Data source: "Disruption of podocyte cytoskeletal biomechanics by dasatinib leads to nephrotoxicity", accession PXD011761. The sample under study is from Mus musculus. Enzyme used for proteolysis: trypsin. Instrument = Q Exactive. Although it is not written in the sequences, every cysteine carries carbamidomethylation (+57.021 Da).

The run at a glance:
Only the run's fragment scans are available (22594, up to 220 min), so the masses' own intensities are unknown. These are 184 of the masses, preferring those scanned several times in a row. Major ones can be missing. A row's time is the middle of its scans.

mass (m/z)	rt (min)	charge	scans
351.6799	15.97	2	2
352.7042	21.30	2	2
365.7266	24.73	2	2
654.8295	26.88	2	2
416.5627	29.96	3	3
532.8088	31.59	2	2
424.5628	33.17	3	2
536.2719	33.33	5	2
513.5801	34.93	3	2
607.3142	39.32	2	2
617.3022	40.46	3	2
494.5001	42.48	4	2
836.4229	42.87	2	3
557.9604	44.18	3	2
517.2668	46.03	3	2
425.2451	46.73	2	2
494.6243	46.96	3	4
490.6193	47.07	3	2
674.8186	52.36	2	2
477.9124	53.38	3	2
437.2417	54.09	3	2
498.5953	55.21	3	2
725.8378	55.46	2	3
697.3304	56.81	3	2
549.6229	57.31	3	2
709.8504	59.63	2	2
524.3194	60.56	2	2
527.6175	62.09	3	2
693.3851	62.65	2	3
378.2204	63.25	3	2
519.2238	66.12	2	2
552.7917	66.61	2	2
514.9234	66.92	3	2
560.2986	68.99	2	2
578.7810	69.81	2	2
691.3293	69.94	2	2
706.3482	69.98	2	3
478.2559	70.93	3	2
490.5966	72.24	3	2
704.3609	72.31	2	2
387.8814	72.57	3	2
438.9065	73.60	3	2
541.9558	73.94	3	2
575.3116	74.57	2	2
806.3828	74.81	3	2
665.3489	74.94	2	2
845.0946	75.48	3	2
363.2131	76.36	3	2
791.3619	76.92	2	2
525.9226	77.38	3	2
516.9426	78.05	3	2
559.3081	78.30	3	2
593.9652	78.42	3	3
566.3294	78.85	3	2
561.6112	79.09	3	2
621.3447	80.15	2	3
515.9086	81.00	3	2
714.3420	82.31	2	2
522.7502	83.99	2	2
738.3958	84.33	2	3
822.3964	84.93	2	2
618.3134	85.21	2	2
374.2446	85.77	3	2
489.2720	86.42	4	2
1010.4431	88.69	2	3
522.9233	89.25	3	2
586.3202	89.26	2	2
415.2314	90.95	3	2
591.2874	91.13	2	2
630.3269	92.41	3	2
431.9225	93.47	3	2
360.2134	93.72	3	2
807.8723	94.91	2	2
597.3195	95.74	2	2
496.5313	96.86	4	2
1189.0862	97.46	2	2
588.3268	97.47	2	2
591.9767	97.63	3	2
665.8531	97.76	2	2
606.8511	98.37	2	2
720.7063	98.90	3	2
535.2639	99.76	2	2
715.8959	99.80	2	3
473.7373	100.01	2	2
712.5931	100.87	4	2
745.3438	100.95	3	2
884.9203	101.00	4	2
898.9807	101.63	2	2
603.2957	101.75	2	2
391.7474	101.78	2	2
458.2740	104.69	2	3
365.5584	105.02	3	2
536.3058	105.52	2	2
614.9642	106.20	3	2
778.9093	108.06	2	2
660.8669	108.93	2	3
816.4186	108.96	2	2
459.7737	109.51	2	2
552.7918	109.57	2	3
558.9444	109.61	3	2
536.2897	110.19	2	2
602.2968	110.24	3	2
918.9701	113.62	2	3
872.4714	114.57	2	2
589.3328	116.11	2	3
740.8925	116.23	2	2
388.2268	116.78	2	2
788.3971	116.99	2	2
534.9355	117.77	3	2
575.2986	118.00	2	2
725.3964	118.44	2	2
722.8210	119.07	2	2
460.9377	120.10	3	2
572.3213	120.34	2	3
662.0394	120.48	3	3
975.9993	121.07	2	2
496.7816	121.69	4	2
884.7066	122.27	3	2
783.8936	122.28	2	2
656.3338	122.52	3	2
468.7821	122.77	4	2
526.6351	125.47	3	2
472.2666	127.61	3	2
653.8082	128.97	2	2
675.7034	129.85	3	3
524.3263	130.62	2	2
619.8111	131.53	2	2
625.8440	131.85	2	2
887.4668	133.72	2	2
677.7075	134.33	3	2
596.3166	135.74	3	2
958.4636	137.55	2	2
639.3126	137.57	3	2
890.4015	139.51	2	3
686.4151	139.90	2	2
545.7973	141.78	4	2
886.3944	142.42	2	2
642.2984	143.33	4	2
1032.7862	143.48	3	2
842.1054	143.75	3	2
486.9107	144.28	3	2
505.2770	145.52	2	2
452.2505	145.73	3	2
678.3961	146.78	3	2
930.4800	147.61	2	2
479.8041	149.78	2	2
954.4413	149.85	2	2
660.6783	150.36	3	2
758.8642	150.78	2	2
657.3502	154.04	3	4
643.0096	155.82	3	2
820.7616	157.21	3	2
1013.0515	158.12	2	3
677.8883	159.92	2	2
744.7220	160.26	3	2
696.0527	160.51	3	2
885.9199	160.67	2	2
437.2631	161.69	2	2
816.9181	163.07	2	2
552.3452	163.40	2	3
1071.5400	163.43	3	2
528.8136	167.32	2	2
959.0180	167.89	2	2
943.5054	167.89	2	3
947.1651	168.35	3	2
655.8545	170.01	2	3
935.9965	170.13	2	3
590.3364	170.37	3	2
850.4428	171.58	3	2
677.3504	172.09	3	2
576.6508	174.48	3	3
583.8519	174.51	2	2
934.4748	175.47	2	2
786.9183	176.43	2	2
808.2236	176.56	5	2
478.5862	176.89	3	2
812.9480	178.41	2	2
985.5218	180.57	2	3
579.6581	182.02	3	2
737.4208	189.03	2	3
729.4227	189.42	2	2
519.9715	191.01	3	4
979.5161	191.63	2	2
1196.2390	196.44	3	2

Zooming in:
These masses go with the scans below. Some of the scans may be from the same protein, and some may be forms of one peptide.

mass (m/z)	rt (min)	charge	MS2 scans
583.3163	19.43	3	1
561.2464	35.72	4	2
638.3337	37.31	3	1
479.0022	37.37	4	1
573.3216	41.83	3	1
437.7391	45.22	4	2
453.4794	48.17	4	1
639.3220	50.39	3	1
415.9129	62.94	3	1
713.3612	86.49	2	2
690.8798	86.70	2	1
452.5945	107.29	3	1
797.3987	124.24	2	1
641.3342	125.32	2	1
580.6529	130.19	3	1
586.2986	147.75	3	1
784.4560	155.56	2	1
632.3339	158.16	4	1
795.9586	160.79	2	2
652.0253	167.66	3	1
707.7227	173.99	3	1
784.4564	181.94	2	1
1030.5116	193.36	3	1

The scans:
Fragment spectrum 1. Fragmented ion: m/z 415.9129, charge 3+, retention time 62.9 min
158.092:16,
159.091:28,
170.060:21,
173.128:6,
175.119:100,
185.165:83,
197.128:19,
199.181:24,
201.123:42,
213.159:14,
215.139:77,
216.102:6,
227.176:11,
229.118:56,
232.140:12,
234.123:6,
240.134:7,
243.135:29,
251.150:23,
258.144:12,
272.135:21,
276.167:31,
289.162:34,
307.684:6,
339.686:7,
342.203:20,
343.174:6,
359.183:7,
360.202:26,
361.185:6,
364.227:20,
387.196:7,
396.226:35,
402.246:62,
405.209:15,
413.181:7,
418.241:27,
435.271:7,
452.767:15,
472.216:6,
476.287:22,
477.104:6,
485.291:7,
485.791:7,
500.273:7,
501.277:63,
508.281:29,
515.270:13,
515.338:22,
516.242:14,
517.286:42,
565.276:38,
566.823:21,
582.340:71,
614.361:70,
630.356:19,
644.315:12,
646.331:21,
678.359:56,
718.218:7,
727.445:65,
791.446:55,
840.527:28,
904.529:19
What each peak is:
175.119  y1
418.241  y3
565.276  y4
678.359  y5
339.686  y5 2+
791.446  y6
396.226  y6 2+
904.529  y7
452.767  y7 2+
517.286  y8 2+
566.823  y9 2+
213.159  b2
342.203  b3
158.092  y1-NH3
272.135  y2-H2O
501.277  y4-CH4SO
614.361  y5-CH4SO
307.684  y5-CH4SO 2+
727.445  y6-CH4SO
364.227  y6-CH4SO 2+
840.527  y7-CH4SO
485.291  y8-CH4SO 2+
508.281  y8-H2O 2+
185.165  a2
485.791  y8-CH4SO 2+ 13C
Possible sequences:
1. IVEILLM[Oxidation]KDR [0.99]
Source protein: RNA binding motif protein, X-linked-like-1 (Rbmxl1, Q91VM5)

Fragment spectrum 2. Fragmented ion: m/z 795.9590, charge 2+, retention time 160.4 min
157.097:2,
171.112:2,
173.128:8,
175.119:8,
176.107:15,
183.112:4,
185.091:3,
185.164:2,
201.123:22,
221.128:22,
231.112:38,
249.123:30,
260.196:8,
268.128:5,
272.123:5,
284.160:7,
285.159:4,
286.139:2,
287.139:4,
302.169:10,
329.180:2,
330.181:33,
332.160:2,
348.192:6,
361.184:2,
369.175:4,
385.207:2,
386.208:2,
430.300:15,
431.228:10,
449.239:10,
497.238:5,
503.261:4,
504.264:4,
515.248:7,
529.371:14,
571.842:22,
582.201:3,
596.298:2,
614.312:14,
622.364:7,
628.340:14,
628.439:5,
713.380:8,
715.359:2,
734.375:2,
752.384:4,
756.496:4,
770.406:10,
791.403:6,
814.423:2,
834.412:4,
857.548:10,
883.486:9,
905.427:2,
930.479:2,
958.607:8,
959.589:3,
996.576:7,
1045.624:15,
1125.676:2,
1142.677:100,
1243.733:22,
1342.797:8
What each peak is:
260.196  y2
430.300  y4
529.371  y5
628.439  y6
756.496  y7
857.548  y8
1045.624  y10
1142.677  y11
571.842  y11 2+
1243.733  y12
622.364  y12 2+
1342.797  y13
249.123  b2
348.192  b3
449.239  b4
734.375  b7
231.112  b2-H2O
330.181  b3-H2O
431.228  b4-H2O
221.128  a2
157.097  internal VG
171.112  internal GI
173.128  internal TV-CO
183.112  internal TV-H2O
185.091  internal PS
201.123  internal TV
268.128  internal TPS-H2O
284.160  internal TVT-H2O
286.139  internal TPS
302.169  internal TVT
329.180  internal TQV
385.207  internal VTPS
515.248  internal PSTTQ
614.312  internal PSTTQV
Possible sequences:
1. FTVTPSTTQVVGILK [0.99]
Source protein: F-actin-capping protein subunit alpha-2 (Capza2, P47754)

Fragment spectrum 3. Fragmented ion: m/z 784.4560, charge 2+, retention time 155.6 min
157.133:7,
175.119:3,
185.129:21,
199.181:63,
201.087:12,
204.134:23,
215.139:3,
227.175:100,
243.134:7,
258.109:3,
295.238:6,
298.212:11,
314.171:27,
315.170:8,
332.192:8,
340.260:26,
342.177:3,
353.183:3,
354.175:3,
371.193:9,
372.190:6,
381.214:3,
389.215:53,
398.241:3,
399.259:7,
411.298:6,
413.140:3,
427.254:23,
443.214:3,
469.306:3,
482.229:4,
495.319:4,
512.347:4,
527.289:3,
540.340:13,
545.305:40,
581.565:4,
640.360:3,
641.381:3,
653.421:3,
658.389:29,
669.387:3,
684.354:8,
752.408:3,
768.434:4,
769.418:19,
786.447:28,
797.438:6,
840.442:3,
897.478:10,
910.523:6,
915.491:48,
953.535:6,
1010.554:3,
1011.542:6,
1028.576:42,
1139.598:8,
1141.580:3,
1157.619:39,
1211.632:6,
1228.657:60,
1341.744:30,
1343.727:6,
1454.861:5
What each peak is:
1028.576  y8
1341.744  y11
227.175  b2
298.212  b3
427.254  b4
540.340  b5
669.387  b6
1010.554  y8-H2O
1011.542  y8-NH3
199.181  a2
399.259  a4
512.347  a5
314.171  internal IAE
443.214  internal AELE
Possible sequences:
1. LIAELERKELEPK [0.90]
Source protein: Centrosomal protein of 290 kDa (Cep290, Q6A078)

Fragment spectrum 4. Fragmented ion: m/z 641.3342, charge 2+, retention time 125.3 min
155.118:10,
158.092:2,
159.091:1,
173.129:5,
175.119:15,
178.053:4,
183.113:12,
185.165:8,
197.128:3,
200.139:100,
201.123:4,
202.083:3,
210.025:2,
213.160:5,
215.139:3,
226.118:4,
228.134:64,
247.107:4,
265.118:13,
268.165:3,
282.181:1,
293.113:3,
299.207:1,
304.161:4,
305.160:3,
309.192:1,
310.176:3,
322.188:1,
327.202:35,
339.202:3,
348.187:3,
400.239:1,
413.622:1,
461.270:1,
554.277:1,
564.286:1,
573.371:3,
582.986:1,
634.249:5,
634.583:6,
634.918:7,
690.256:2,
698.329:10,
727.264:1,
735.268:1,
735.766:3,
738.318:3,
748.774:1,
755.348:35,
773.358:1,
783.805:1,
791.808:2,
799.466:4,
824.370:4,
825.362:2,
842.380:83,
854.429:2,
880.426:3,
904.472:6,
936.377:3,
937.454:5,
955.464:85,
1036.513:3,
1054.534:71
What each peak is:
175.119  y1
322.188  y2
554.277  y4
698.329  y6
755.348  y7
842.380  y8
955.464  y9
1054.534  y10
228.134  b2
327.202  b3
158.092  y1-NH3
305.160  y2-NH3
738.318  y7-NH3
824.370  y8-H2O
825.362  y8-NH3
937.454  y9-H2O
1036.513  y10-H2O
309.192  b3-H2O
310.176  b3-NH3
200.139  a2
299.207  a3
173.129  internal LS-CO
183.113  internal LS-H2O
185.165  internal IV-CO
201.123  internal LS
202.083  internal SGG
213.160  internal IV
Possible sequences:
1. NIVLSGGSTMFR [0.99]
Source protein: Actin-related protein 3 (Actr3, Q99JY9)

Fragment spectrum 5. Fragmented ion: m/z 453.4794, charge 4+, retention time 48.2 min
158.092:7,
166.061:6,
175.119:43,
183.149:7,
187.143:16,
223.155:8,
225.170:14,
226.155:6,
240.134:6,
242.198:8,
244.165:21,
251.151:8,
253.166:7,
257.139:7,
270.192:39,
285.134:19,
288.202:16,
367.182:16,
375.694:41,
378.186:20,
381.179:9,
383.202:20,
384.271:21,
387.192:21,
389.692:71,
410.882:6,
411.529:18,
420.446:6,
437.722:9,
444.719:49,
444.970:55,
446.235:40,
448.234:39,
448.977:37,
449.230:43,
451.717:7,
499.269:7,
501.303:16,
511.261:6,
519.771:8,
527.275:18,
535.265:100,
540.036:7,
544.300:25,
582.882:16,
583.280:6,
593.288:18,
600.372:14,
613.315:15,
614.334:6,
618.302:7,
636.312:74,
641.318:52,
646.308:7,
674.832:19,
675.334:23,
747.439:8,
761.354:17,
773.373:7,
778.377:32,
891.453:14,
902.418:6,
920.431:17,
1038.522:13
What each peak is:
175.119  y1
288.202  y2
448.234  y3
535.265  y4
636.312  y5
773.373  y6
387.192  y6 2+
920.431  y7
270.192  b2
527.275  b4
641.318  b5
778.377  b6
389.692  b6 2+
891.453  b7
446.235  b7 2+
1038.522  b8
519.771  b8 2+
158.092  y1-NH3
618.302  y5-H2O
378.186  y6-H2O 2+
902.418  y7-H2O
451.717  y7-H2O 2+
253.166  b2-NH3
761.354  b6-NH3
381.179  b6-NH3 2+
437.722  b7-NH3 2+
511.261  b8-NH3 2+
242.198  a2
448.977  precursor-H2O 4+
223.155  internal HI-CO
251.151  internal HI
257.139  internal FH-CO
285.134  internal FH
499.269  internal IFHT
449.230  precursor-H2O 4+ 13C
Possible sequences:
1. RLPCNHIFHTSCLR [0.99]
Source protein: E3 ubiquitin-protein ligase synoviolin (Syvn1, Q9DBY1)

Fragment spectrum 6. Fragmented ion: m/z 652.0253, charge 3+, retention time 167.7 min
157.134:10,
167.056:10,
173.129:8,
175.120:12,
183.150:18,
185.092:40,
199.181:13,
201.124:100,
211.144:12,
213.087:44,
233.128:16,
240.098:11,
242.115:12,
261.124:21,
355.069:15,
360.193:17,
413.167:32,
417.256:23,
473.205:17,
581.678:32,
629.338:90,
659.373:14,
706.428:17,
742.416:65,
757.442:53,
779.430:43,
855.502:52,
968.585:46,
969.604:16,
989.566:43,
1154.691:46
What each peak is:
175.120  y1
417.256  y3
629.338  y5
742.416  y6
855.502  y7
968.585  y8
1154.691  y10
757.442  y13 2+
201.124  a2
183.150  internal LP-CO
185.092  internal PD-CO
211.144  internal LP
213.087  internal PD
233.128  internal PY-CO
261.124  internal PY
360.193  internal PYV
473.205  internal PDPY
659.373  internal PYVSVL
Possible sequences:
1. DLPDPYVSVLLLPDKNR [0.99]
Source protein: Extended synaptotagmin-1 (Esyt1, Q3U7R1)

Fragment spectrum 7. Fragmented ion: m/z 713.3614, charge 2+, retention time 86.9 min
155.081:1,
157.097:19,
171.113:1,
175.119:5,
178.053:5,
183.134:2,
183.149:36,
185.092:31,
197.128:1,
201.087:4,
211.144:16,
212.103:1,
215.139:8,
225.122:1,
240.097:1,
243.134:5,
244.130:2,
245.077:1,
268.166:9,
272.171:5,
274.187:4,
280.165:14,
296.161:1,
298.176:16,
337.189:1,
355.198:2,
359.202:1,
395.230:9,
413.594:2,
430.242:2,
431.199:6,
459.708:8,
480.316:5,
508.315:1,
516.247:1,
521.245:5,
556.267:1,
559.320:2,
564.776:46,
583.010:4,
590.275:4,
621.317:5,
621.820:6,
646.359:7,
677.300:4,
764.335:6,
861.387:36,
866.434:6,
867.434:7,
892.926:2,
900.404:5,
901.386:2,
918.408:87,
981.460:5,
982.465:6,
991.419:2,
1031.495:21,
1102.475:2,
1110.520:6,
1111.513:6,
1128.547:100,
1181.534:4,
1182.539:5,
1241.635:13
What each peak is:
175.119  y1
272.171  y2
359.202  y3
430.242  y4
590.275  y5
677.300  y6
764.335  y7
861.387  y8
431.199  y8 2+
918.408  y9
459.708  y9 2+
1031.495  y10
516.247  y10 2+
1128.547  y11
564.776  y11 2+
1241.635  y12
621.317  y12 2+
185.092  b2
298.176  b3
395.230  b4
508.315  b5
900.404  y9-H2O
901.386  y9-NH3
1111.513  y11-NH3
556.267  y11-NH3 2+
280.165  b3-H2O
157.097  a2
480.316  a5
155.081  internal GP
171.113  internal IG
183.149  internal PL-CO
211.144  internal PL
268.166  internal PIG
355.198  internal IGPS
621.820  y12 2+ 13C
Possible sequences:
1. SPLPIGPSSCASPR [0.99]
Source protein: Synaptopodin (Synpo, E9Q3E2)

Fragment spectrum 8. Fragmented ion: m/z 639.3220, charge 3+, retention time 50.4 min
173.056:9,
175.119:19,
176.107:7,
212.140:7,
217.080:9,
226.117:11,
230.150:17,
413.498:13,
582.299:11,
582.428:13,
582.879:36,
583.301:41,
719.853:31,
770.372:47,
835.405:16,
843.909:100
What each peak is:
175.119  y1
583.301  y10 2+
719.853  y13 2+
770.372  y14 2+
843.909  y15 2+
230.150  b2
212.140  b2-H2O
217.080  internal TD
Possible sequences:
1. TKFTGTDSSIEYSARPR [0.90]
Source protein: Sorting nexin-16 (Snx16, Q8C080)

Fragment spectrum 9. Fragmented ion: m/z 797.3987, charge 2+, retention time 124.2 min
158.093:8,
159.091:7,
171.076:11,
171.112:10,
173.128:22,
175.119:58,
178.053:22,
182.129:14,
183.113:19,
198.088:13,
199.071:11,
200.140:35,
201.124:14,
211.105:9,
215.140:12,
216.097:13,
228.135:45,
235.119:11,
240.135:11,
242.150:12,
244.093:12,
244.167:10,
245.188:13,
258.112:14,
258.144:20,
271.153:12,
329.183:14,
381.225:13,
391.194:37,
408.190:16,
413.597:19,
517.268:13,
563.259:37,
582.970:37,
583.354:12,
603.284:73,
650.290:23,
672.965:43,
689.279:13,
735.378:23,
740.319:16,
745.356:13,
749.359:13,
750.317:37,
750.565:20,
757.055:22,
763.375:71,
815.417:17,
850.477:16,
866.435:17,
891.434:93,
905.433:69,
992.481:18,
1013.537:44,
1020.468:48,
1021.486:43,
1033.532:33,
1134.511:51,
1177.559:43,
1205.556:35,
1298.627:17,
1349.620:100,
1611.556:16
What each peak is:
245.188  y2
271.153  b2
563.259  b4
650.290  b5
763.375  b6
891.434  b7
1020.468  b8
1134.511  b9
1205.556  b10
603.284  b10 2+
1349.620  b12
1013.537  y10-H2O
1177.559  y11-NH3
745.356  b6-H2O
735.378  a6
992.481  a8
198.088  internal ASG-H2O
216.097  internal ASG
240.135  internal SGL-H2O
258.144  internal SGL
329.183  internal SLQ
Possible sequences:
1. NREYSLQENASGLI [0.99]
Source protein: Solute carrier organic anion transporter family member 2A1 (Slco2a1, Q9EPT5)

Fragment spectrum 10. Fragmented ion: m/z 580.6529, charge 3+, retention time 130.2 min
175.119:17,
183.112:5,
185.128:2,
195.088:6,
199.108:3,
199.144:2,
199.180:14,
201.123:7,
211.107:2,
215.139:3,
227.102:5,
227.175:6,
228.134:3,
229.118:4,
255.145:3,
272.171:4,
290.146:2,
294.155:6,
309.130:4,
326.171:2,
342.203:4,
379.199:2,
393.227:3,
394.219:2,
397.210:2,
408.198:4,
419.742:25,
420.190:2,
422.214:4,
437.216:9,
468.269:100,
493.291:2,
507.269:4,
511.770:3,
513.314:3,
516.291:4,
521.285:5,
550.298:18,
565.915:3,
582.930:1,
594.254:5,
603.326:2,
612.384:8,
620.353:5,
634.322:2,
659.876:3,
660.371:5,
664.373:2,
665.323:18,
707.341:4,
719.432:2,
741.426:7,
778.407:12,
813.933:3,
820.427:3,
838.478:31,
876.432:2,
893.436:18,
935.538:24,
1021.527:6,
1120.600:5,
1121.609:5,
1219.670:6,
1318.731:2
What each peak is:
175.119  y1
290.146  y2
437.216  y3
550.298  y4
665.323  y5
778.407  y6
893.436  y7
1021.527  y8
1120.600  y9
1219.670  y10
1318.731  y11
659.876  y11 2+
813.933  y14 2+
228.134  b2
422.214  b4
521.285  b5
620.353  b6
420.190  y3-NH3
211.107  b2-NH3
603.326  b6-NH3
394.219  a4
493.291  a5
294.155  internal GHV
309.130  internal NGH
342.203  internal LDI
393.227  internal GHVV
408.198  internal NGHV
660.371  y11 2+ 13C
1121.609  y9 13C
Possible sequences:
1. LNGHVVVKDLDIFDR [0.99]
Source protein: Malectin (Mlec, Q6ZQI3)

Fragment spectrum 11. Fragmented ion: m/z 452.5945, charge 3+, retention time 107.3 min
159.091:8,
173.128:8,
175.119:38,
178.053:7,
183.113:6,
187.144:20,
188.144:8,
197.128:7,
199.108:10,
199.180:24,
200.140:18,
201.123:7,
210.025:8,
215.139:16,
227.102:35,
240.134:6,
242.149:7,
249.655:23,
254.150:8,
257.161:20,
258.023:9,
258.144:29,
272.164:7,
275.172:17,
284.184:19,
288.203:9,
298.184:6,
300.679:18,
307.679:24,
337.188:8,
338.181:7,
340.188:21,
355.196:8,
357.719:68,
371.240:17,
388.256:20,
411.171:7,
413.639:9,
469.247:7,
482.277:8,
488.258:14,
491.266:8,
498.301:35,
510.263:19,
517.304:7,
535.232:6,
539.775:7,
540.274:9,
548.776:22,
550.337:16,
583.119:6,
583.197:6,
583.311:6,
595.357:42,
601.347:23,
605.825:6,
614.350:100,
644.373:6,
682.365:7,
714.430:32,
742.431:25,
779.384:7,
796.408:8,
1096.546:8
What each peak is:
275.172  y2
388.256  y3
517.304  y4
614.350  y5
307.679  y5 2+
498.301  b4
249.655  b4 2+
595.357  b5
298.184  b5 2+
742.431  b6
257.161  y2-H2O
258.144  y2-NH3
199.180  a2
714.430  a6
340.188  internal PEI
Possible sequences:
1. LIRDPFPEIQK [0.99]
Source protein: Heparan sulfate glucosamine 3-O-sulfotransferase 1 (Hs3st1, O35310)

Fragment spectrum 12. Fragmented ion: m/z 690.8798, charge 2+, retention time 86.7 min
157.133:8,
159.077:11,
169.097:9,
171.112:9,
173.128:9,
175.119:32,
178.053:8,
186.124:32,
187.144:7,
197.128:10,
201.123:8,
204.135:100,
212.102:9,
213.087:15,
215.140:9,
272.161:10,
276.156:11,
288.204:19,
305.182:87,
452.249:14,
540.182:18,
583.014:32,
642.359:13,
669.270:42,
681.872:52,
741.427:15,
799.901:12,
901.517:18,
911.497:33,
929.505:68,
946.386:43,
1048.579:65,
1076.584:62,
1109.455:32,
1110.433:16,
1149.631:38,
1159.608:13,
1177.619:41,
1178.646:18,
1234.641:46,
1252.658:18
What each peak is:
204.135  y2
305.182  y3
452.249  y4
201.123  b2
642.359  b6
741.427  b7
929.505  b9
1076.584  b10
1177.619  b11
1234.641  b12
186.124  y2-H2O
911.497  b9-H2O
1159.608  b11-H2O
173.128  a2
1048.579  a10
1149.631  a11
681.872  precursor-H2O 2+
159.077  internal TG
Possible sequences:
1. LSVRGEVSTFTGK [0.99]
Source protein: Malectin (Mlec, Q6ZQI3)

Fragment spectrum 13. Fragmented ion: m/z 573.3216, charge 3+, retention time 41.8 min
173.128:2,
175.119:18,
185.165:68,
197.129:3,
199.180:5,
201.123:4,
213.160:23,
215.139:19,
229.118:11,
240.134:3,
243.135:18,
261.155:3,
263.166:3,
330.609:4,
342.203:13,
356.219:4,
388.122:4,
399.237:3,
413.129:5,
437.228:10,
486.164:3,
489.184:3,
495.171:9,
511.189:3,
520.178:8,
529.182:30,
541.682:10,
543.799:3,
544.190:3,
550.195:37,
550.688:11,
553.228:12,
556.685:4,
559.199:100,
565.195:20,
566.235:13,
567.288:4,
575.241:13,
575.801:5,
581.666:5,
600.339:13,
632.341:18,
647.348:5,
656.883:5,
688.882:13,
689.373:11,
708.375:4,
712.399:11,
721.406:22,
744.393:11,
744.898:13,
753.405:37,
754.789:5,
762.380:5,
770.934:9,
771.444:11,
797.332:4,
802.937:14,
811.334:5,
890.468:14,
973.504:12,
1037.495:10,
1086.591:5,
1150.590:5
Against scan 1, this peptide measures about 472.23 Da heavier. The peaks in common include scan 1's b2 and b3. Moved by the same mass, divided by the ion's charge: that scan's y1 to 647.348 (y5 here), y3 to 890.468 (y7 here), y5 to 1150.590 (y9 here), y5 2+ to 575.801 (y9 2+ here), y6 2+ to 632.341 (y10 2+ here).
What each peak is:
261.155  y2
647.348  y5
762.380  y6
890.468  y7
1150.590  y9
575.801  y9 2+
632.341  y10 2+
688.882  y11 2+
753.405  y12 2+
802.937  y13 2+
213.160  b2
342.203  b3
437.228  y7-NH3 2+
973.504  y8-CH4SO
1086.591  y9-CH4SO
543.799  y9-CH4SO 2+
567.288  y9-NH3 2+
600.339  y10-CH4SO 2+
656.883  y11-CH4SO 2+
721.406  y12-CH4SO 2+
744.393  y12-H2O 2+
744.898  y12-NH3 2+
770.934  y13-CH4SO 2+
185.165  a2
356.219  internal EIL
Possible sequences:
1. IVEILLM[Oxidation]KDRETNK [0.99]
Source protein: RNA binding motif protein, X-linked-like-1 (Rbmxl1, Q91VM5)

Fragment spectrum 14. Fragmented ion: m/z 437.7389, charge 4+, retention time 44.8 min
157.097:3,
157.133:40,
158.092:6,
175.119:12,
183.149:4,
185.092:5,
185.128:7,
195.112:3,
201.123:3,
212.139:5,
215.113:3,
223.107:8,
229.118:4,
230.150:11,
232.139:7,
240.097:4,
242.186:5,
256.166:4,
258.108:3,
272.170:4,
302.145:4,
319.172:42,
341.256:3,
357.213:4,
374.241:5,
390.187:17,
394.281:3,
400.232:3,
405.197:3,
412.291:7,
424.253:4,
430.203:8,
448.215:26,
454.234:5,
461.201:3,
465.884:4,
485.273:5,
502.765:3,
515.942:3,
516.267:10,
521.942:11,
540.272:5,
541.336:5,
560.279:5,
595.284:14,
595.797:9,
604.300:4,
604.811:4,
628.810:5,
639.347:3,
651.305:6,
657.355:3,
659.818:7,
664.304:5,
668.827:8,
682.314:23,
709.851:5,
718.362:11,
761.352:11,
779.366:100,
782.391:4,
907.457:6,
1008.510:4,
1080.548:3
What each peak is:
175.119  y1
232.139  y2
319.172  y3
448.215  y4
595.284  y5
682.314  y6
779.366  y7
390.187  y7 2+
907.457  y8
454.234  y8 2+
1008.510  y9
540.272  y10 2+
604.300  y11 2+
668.827  y12 2+
718.362  y13 2+
521.942  y14 3+
185.128  b2
412.291  b4
541.336  b5
158.092  y1-NH3
215.113  y2-NH3
302.145  y3-NH3
430.203  y4-H2O
664.304  y6-H2O
761.352  y7-H2O
595.797  y11-NH3 2+
659.818  y12-H2O 2+
709.851  y13-NH3 2+
394.281  b4-H2O
157.133  a2
157.097  internal PS-CO
185.092  internal PS
201.123  internal VE-CO
212.139  internal TK-H2O
229.118  internal VE
230.150  internal TK
240.097  internal EQ-H2O
242.186  internal IK
258.108  internal EQ
341.256  internal IKV
357.213  internal KVE
461.201  internal PSFE
485.273  internal KVEQ
Possible sequences:
1. AIKVEQATKPSFESGR [0.99]
Source protein: RNA binding motif protein, X-linked-like-1 (Rbmxl1, Q91VM5) (or a close relative)

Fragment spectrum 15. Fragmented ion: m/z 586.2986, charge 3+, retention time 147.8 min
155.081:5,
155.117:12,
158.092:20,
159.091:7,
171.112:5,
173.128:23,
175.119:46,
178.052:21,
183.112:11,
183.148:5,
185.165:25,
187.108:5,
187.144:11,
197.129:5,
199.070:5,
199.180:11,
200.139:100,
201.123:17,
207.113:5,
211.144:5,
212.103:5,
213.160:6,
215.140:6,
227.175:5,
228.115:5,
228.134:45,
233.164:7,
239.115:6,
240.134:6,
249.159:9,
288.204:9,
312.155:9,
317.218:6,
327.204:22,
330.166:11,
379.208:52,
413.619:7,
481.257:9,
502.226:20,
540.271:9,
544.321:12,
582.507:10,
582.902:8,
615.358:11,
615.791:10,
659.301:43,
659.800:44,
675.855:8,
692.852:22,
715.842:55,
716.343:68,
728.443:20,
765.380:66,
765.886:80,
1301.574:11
Compared with scan 4, this peptide measures about 475.22 Da heavier. The peaks in common include that scan's b2, b3 and y1.
What each peak is:
175.119  y1
379.208  y3
615.791  y11 2+
659.301  y12 2+
715.842  y13 2+
765.380  y14 2+
228.134  b2
327.204  b3
158.092  y1-NH3
200.139  a2
173.128  internal LS-CO
183.112  internal LS-H2O
185.165  internal IV-CO
201.123  internal LS
213.160  internal IV
659.800  y12 2+ 13C
716.343  y13 2+ 13C
765.886  y14 2+ 13C
Possible sequences:
1. NIVLSGGSTMFRDFGR [0.90]
Source protein: Actin-related protein 3 (Actr3, Q99JY9)

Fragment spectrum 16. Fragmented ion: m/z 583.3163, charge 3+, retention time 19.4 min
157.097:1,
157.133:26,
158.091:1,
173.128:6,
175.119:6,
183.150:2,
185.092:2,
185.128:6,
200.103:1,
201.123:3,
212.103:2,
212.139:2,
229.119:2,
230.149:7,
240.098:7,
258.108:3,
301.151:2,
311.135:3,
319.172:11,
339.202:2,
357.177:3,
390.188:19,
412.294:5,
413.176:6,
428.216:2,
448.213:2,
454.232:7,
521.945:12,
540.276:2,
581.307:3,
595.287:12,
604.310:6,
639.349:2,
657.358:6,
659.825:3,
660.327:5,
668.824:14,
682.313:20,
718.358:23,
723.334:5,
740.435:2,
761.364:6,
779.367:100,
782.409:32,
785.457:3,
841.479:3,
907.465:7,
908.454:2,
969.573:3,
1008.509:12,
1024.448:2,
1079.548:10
The same neutral mass as scan 14, in a different charge state, but 25 min earlier. The peaks in common include scan 14's y8, y8 2+, y9, y10 2+, y11 2+, y12 2+, y13 2+ and y14 3+.
What each peak is:
175.119  y1
319.172  y3
448.213  y4
595.287  y5
682.313  y6
779.367  y7
390.188  y7 2+
907.465  y8
454.232  y8 2+
1008.509  y9
1079.548  y10
540.276  y10 2+
604.310  y11 2+
668.824  y12 2+
718.358  y13 2+
782.409  y14 2+
521.945  y14 3+
185.128  b2
412.294  b4
740.435  b7
841.479  b8
969.573  b9
158.091  y1-NH3
761.364  y7-H2O
659.825  y12-H2O 2+
157.133  a2
157.097  internal PS-CO
185.092  internal PS
200.103  internal QA
201.123  internal VE-CO
212.139  internal TK-H2O
229.119  internal VE
230.149  internal TK
240.098  internal EQ-H2O
258.108  internal EQ
301.151  internal QAT
357.177  internal VEQ
428.216  internal VEQA
Possible sequences:
1. AIKVEQATKPSFESGR [0.99]
Source protein: RNA binding motif protein, X-linked-like-1 (Rbmxl1, Q91VM5) (or a close relative)

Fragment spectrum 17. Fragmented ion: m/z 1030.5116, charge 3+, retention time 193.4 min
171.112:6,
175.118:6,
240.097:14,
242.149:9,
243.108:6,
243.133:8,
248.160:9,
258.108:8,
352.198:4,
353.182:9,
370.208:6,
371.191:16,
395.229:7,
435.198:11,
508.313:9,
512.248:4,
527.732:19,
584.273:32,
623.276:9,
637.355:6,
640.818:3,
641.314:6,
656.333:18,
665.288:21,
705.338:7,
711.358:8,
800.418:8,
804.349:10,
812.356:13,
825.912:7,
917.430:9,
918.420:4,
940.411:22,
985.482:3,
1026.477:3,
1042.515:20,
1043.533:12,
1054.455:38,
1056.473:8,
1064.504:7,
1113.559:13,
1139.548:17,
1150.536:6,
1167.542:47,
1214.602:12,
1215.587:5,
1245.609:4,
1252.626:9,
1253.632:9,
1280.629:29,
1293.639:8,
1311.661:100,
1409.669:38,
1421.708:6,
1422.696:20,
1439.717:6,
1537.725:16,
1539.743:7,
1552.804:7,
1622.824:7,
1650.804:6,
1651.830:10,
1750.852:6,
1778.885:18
What each peak is:
248.160  y2
395.229  y3
508.313  y4
637.355  y5
800.418  y6
1042.515  y9
1113.559  y10
1214.602  y11
1311.661  y12
656.333  y12 2+
1439.717  y13
1552.804  y14
435.198  b3
665.288  b5
812.356  b6
940.411  b7
1054.455  b8
527.732  b8 2+
1167.542  b9
584.273  b9 2+
1280.629  b10
640.818  b10 2+
1409.669  b11
705.338  b11 2+
1537.725  b12
1650.804  b13
825.912  b13 2+
1778.885  b14
1293.639  y12-H2O
1422.696  y13-NH3
711.358  y13-H2O 2+
1139.548  a9
1252.626  a10
1622.824  a13
240.097  internal EQ-H2O
242.149  internal QL
243.108  internal QN
243.133  internal LE
258.108  internal EQ
353.182  internal LEQ-H2O
370.208  internal QLQ
371.191  internal LEQ
512.248  internal PTAGNA
1253.632  a10 13C
Possible sequences:
1. RYDTEFQNLLEQLQPTAGNAYELFTK [0.99]
Source protein: Bcl-2 homologous antagonist/killer (Bak1, O08734)

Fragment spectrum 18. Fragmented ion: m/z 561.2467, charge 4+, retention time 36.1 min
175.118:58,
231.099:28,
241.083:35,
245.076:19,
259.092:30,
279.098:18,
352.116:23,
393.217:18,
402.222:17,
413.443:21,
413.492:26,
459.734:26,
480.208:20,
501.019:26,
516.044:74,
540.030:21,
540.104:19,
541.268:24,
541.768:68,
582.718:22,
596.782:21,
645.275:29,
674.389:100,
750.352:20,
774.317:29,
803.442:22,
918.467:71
What each peak is:
175.118  y1
674.389  y6
803.442  y7
402.222  y7 2+
918.467  y8
459.734  y8 2+
541.268  y9 2+
645.275  b5
774.317  b6
393.217  y7-H2O 2+
596.782  y10-H2O 2+
231.099  internal EE-CO
241.083  internal EE-H2O
245.076  internal DE
259.092  internal EE
279.098  internal YD
Possible sequences:
1. KEEEEEEEEYDEGSNLKR [0.90]
Source protein: Malectin (Mlec, Q6ZQI3)

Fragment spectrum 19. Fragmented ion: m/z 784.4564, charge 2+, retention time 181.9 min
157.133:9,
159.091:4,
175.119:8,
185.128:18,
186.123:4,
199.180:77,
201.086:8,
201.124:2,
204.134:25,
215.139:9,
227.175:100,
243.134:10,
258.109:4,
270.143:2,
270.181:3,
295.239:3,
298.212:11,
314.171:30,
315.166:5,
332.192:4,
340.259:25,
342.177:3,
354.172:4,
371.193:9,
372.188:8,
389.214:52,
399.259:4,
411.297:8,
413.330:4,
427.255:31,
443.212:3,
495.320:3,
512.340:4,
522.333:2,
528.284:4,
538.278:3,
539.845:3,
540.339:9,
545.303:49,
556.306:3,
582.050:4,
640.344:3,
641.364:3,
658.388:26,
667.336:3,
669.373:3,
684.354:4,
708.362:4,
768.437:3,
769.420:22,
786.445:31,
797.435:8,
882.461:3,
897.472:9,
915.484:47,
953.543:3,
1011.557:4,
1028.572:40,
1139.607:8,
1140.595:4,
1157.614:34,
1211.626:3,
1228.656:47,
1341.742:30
The same precursor as scan 3, but 26 min later. The peaks in common include scan 3's b2, b3, b4, b5, y8 and y11.
What each peak is:
1028.572  y8
1341.742  y11
227.175  b2
298.212  b3
427.255  b4
540.339  b5
522.333  b5-H2O
199.180  a2
399.259  a4
512.340  a5
314.171  internal IAE
443.212  internal AELE
Possible sequences:
1. LIAELERKELEPK [0.90]
Source protein: Centrosomal protein of 290 kDa (Cep290, Q6A078)

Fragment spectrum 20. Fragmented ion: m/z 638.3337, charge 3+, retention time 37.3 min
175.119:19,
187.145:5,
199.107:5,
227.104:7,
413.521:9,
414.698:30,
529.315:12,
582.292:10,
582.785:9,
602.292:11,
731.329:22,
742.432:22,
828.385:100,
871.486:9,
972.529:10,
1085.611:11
What each peak is:
175.119  y1
602.292  y5
731.329  y6
828.385  y7
414.698  y7 2+
742.432  b6
1085.611  b9
187.145  a2
199.107  internal PE-CO
227.104  internal PE
Possible sequences:
1. LTENRKPFVPENSPER [0.90]
Source protein: Surfeit locus protein 1 (Surf1, P09925)

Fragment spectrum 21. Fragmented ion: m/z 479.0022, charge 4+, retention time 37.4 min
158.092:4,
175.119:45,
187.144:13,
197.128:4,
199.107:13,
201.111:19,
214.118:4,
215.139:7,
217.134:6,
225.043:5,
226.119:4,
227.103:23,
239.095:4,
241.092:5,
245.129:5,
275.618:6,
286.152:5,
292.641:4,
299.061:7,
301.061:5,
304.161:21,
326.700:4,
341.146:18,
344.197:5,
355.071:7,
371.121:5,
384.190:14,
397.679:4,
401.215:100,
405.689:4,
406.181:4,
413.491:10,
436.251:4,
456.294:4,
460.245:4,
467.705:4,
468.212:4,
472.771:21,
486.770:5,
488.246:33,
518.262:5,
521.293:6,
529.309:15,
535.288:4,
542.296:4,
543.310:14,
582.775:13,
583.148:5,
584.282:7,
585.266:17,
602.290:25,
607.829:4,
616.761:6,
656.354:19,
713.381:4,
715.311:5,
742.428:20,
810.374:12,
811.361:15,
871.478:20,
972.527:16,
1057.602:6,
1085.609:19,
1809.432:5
The same neutral mass as scan 20, at another charge and at about the same time. The peaks in common include scan 20's b6, b9, y1 and y5.
What each peak is:
175.119  y1
304.161  y2
401.215  y3
201.111  y3 2+
488.246  y4
602.290  y5
215.139  b2
742.428  b6
1085.609  b9
543.310  b9 2+
656.354  b11 2+
713.381  b12 2+
158.092  y1-NH3
286.152  y2-H2O
384.190  y3-NH3
584.282  y5-H2O
585.266  y5-NH3
292.641  y5-H2O 2+
810.374  y7-H2O
811.361  y7-NH3
405.689  y7-H2O 2+
406.181  y7-NH3 2+
197.128  b2-H2O
187.144  a2
199.107  internal PE-CO
217.134  internal PF-CO
227.103  internal PE
245.129  internal PF
341.146  internal PEN
344.197  internal PFV
Possible sequences:
1. LTENRKPFVPENSPER [0.99]
Source protein: Surfeit locus protein 1 (Surf1, P09925)

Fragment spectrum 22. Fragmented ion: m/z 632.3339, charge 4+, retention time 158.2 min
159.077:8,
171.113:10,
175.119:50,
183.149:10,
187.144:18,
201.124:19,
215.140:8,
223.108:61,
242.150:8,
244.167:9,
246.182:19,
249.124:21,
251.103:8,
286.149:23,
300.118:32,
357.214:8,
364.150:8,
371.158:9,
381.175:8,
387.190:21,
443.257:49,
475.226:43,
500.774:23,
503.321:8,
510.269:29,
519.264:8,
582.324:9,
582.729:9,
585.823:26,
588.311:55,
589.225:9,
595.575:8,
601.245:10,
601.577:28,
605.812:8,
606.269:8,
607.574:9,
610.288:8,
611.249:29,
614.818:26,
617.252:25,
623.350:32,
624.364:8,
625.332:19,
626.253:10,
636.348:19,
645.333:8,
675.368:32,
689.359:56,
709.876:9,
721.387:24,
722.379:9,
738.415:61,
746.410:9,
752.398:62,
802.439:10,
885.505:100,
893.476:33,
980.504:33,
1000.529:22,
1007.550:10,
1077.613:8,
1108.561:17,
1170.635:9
What each peak is:
246.182  y2
503.321  y4
675.368  y6
885.505  y8
443.257  y8 2+
1000.529  y9
500.774  y9 2+
1170.635  y11
585.823  y11 2+
636.348  y12 2+
709.876  y13 2+
625.332  b6
738.415  b7
519.264  b10 2+
1108.561  b11
357.214  y3-H2O
721.387  b7-NH3
510.269  b10-H2O 2+
300.118  internal PSD
371.158  internal PSDA
387.190  internal TGLD
Possible sequences:
1. NGPLKDIPSDAFTGLDPLGDKEVK [0.90]
Source protein: Disabled homolog 2 (Dab2, P98078)

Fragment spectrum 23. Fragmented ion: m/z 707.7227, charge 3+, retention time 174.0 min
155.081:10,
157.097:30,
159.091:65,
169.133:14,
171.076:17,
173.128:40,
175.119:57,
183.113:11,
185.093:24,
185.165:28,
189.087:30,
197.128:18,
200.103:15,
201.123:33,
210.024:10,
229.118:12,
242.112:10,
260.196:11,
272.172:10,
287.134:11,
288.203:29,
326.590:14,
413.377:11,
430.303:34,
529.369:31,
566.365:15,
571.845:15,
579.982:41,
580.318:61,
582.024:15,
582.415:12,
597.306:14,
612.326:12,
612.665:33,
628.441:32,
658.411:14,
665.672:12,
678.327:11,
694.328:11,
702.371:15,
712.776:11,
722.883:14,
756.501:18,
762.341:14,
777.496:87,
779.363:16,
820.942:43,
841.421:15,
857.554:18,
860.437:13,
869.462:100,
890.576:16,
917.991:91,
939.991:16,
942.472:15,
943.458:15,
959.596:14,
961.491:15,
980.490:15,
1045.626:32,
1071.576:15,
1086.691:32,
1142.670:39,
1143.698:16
Relative to scan 2, the neutral mass is about 530.24 Da heavier. The peaks in common include scan 2's y4, y5, y6, y7, y8, y10, y11 and y11 2+. Shifted by that mass: scan 2's b2 to 779.363 (b6 here).
What each peak is:
260.196  y2
430.303  y4
529.369  y5
628.441  y6
756.501  y7
857.554  y8
1045.626  y10
1142.670  y11
571.845  y11 2+
678.327  b5
779.363  b6
762.341  b6-NH3
860.437  b7-H2O
961.491  b8-H2O
189.087  a2
159.091  imm W
Possible sequences:
1. SEWKFTVTPSTTQVVGILK [0.99]
Source protein: F-actin-capping protein subunit alpha-2 (Capza2, P47754)

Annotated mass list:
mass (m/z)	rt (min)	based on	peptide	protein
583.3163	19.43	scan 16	AIKVEQATKPSFESGR	Rbmxl1 (or a close relative)
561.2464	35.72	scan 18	KEEEEEEEEYDEGSNLKR	Mlec
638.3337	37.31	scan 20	LTENRKPFVPENSPER	Surf1
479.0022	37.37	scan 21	LTENRKPFVPENSPER	Surf1
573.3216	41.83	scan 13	IVEILLM[Oxidation]KDRETNK	Rbmxl1
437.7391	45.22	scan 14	AIKVEQATKPSFESGR	Rbmxl1 (or a close relative)
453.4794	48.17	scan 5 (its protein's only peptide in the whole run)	RLPCNHIFHTSCLR	Syvn1 (rests on one peptide)
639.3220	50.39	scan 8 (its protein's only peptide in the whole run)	TKFTGTDSSIEYSARPR	Snx16 (rests on one peptide)
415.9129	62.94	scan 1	IVEILLM[Oxidation]KDR	Rbmxl1
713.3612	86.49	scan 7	SPLPIGPSSCASPR	Synpo
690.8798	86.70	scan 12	LSVRGEVSTFTGK	Mlec
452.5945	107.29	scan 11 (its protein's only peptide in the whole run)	LIRDPFPEIQK	Hs3st1 (rests on one peptide)
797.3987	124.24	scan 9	NREYSLQENASGLI	Slco2a1
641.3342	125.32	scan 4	NIVLSGGSTMFR	Actr3
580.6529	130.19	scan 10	LNGHVVVKDLDIFDR	Mlec
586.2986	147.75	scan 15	NIVLSGGSTMFRDFGR	Actr3
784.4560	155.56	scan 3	LIAELERKELEPK	Cep290
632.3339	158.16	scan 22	NGPLKDIPSDAFTGLDPLGDKEVK	Dab2
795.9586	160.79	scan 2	FTVTPSTTQVVGILK	Capza2
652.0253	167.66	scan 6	DLPDPYVSVLLLPDKNR	Esyt1
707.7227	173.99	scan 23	SEWKFTVTPSTTQVVGILK	Capza2
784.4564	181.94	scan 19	LIAELERKELEPK	Cep290
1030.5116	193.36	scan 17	RYDTEFQNLLEQLQPTAGNAYELFTK	Bak1

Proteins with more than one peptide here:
- Scans 1, 13, 14 and 16: 3 peptides of RNA binding motif protein, X-linked-like-1 (Rbmxl1, Q91VM5). These scans cover residues 34-47 and 78-93 of its 388 residues. 1 of the peptides could also come from a close relative.
- Scans 2 and 23: 2 peptides of F-actin-capping protein subunit alpha-2 (Capza2, P47754). These scans cover residues 175-193 of its 286 residues.
- Scans 4 and 15: 2 peptides of Actin-related protein 3 (Actr3, Q99JY9). These scans cover residues 318-333 of its 418 residues.
- Scans 10, 12 and 18: 3 peptides of Malectin (Mlec, Q6ZQI3). These scans cover residues 143-157, 177-189 and 229-246 of its 291 residues.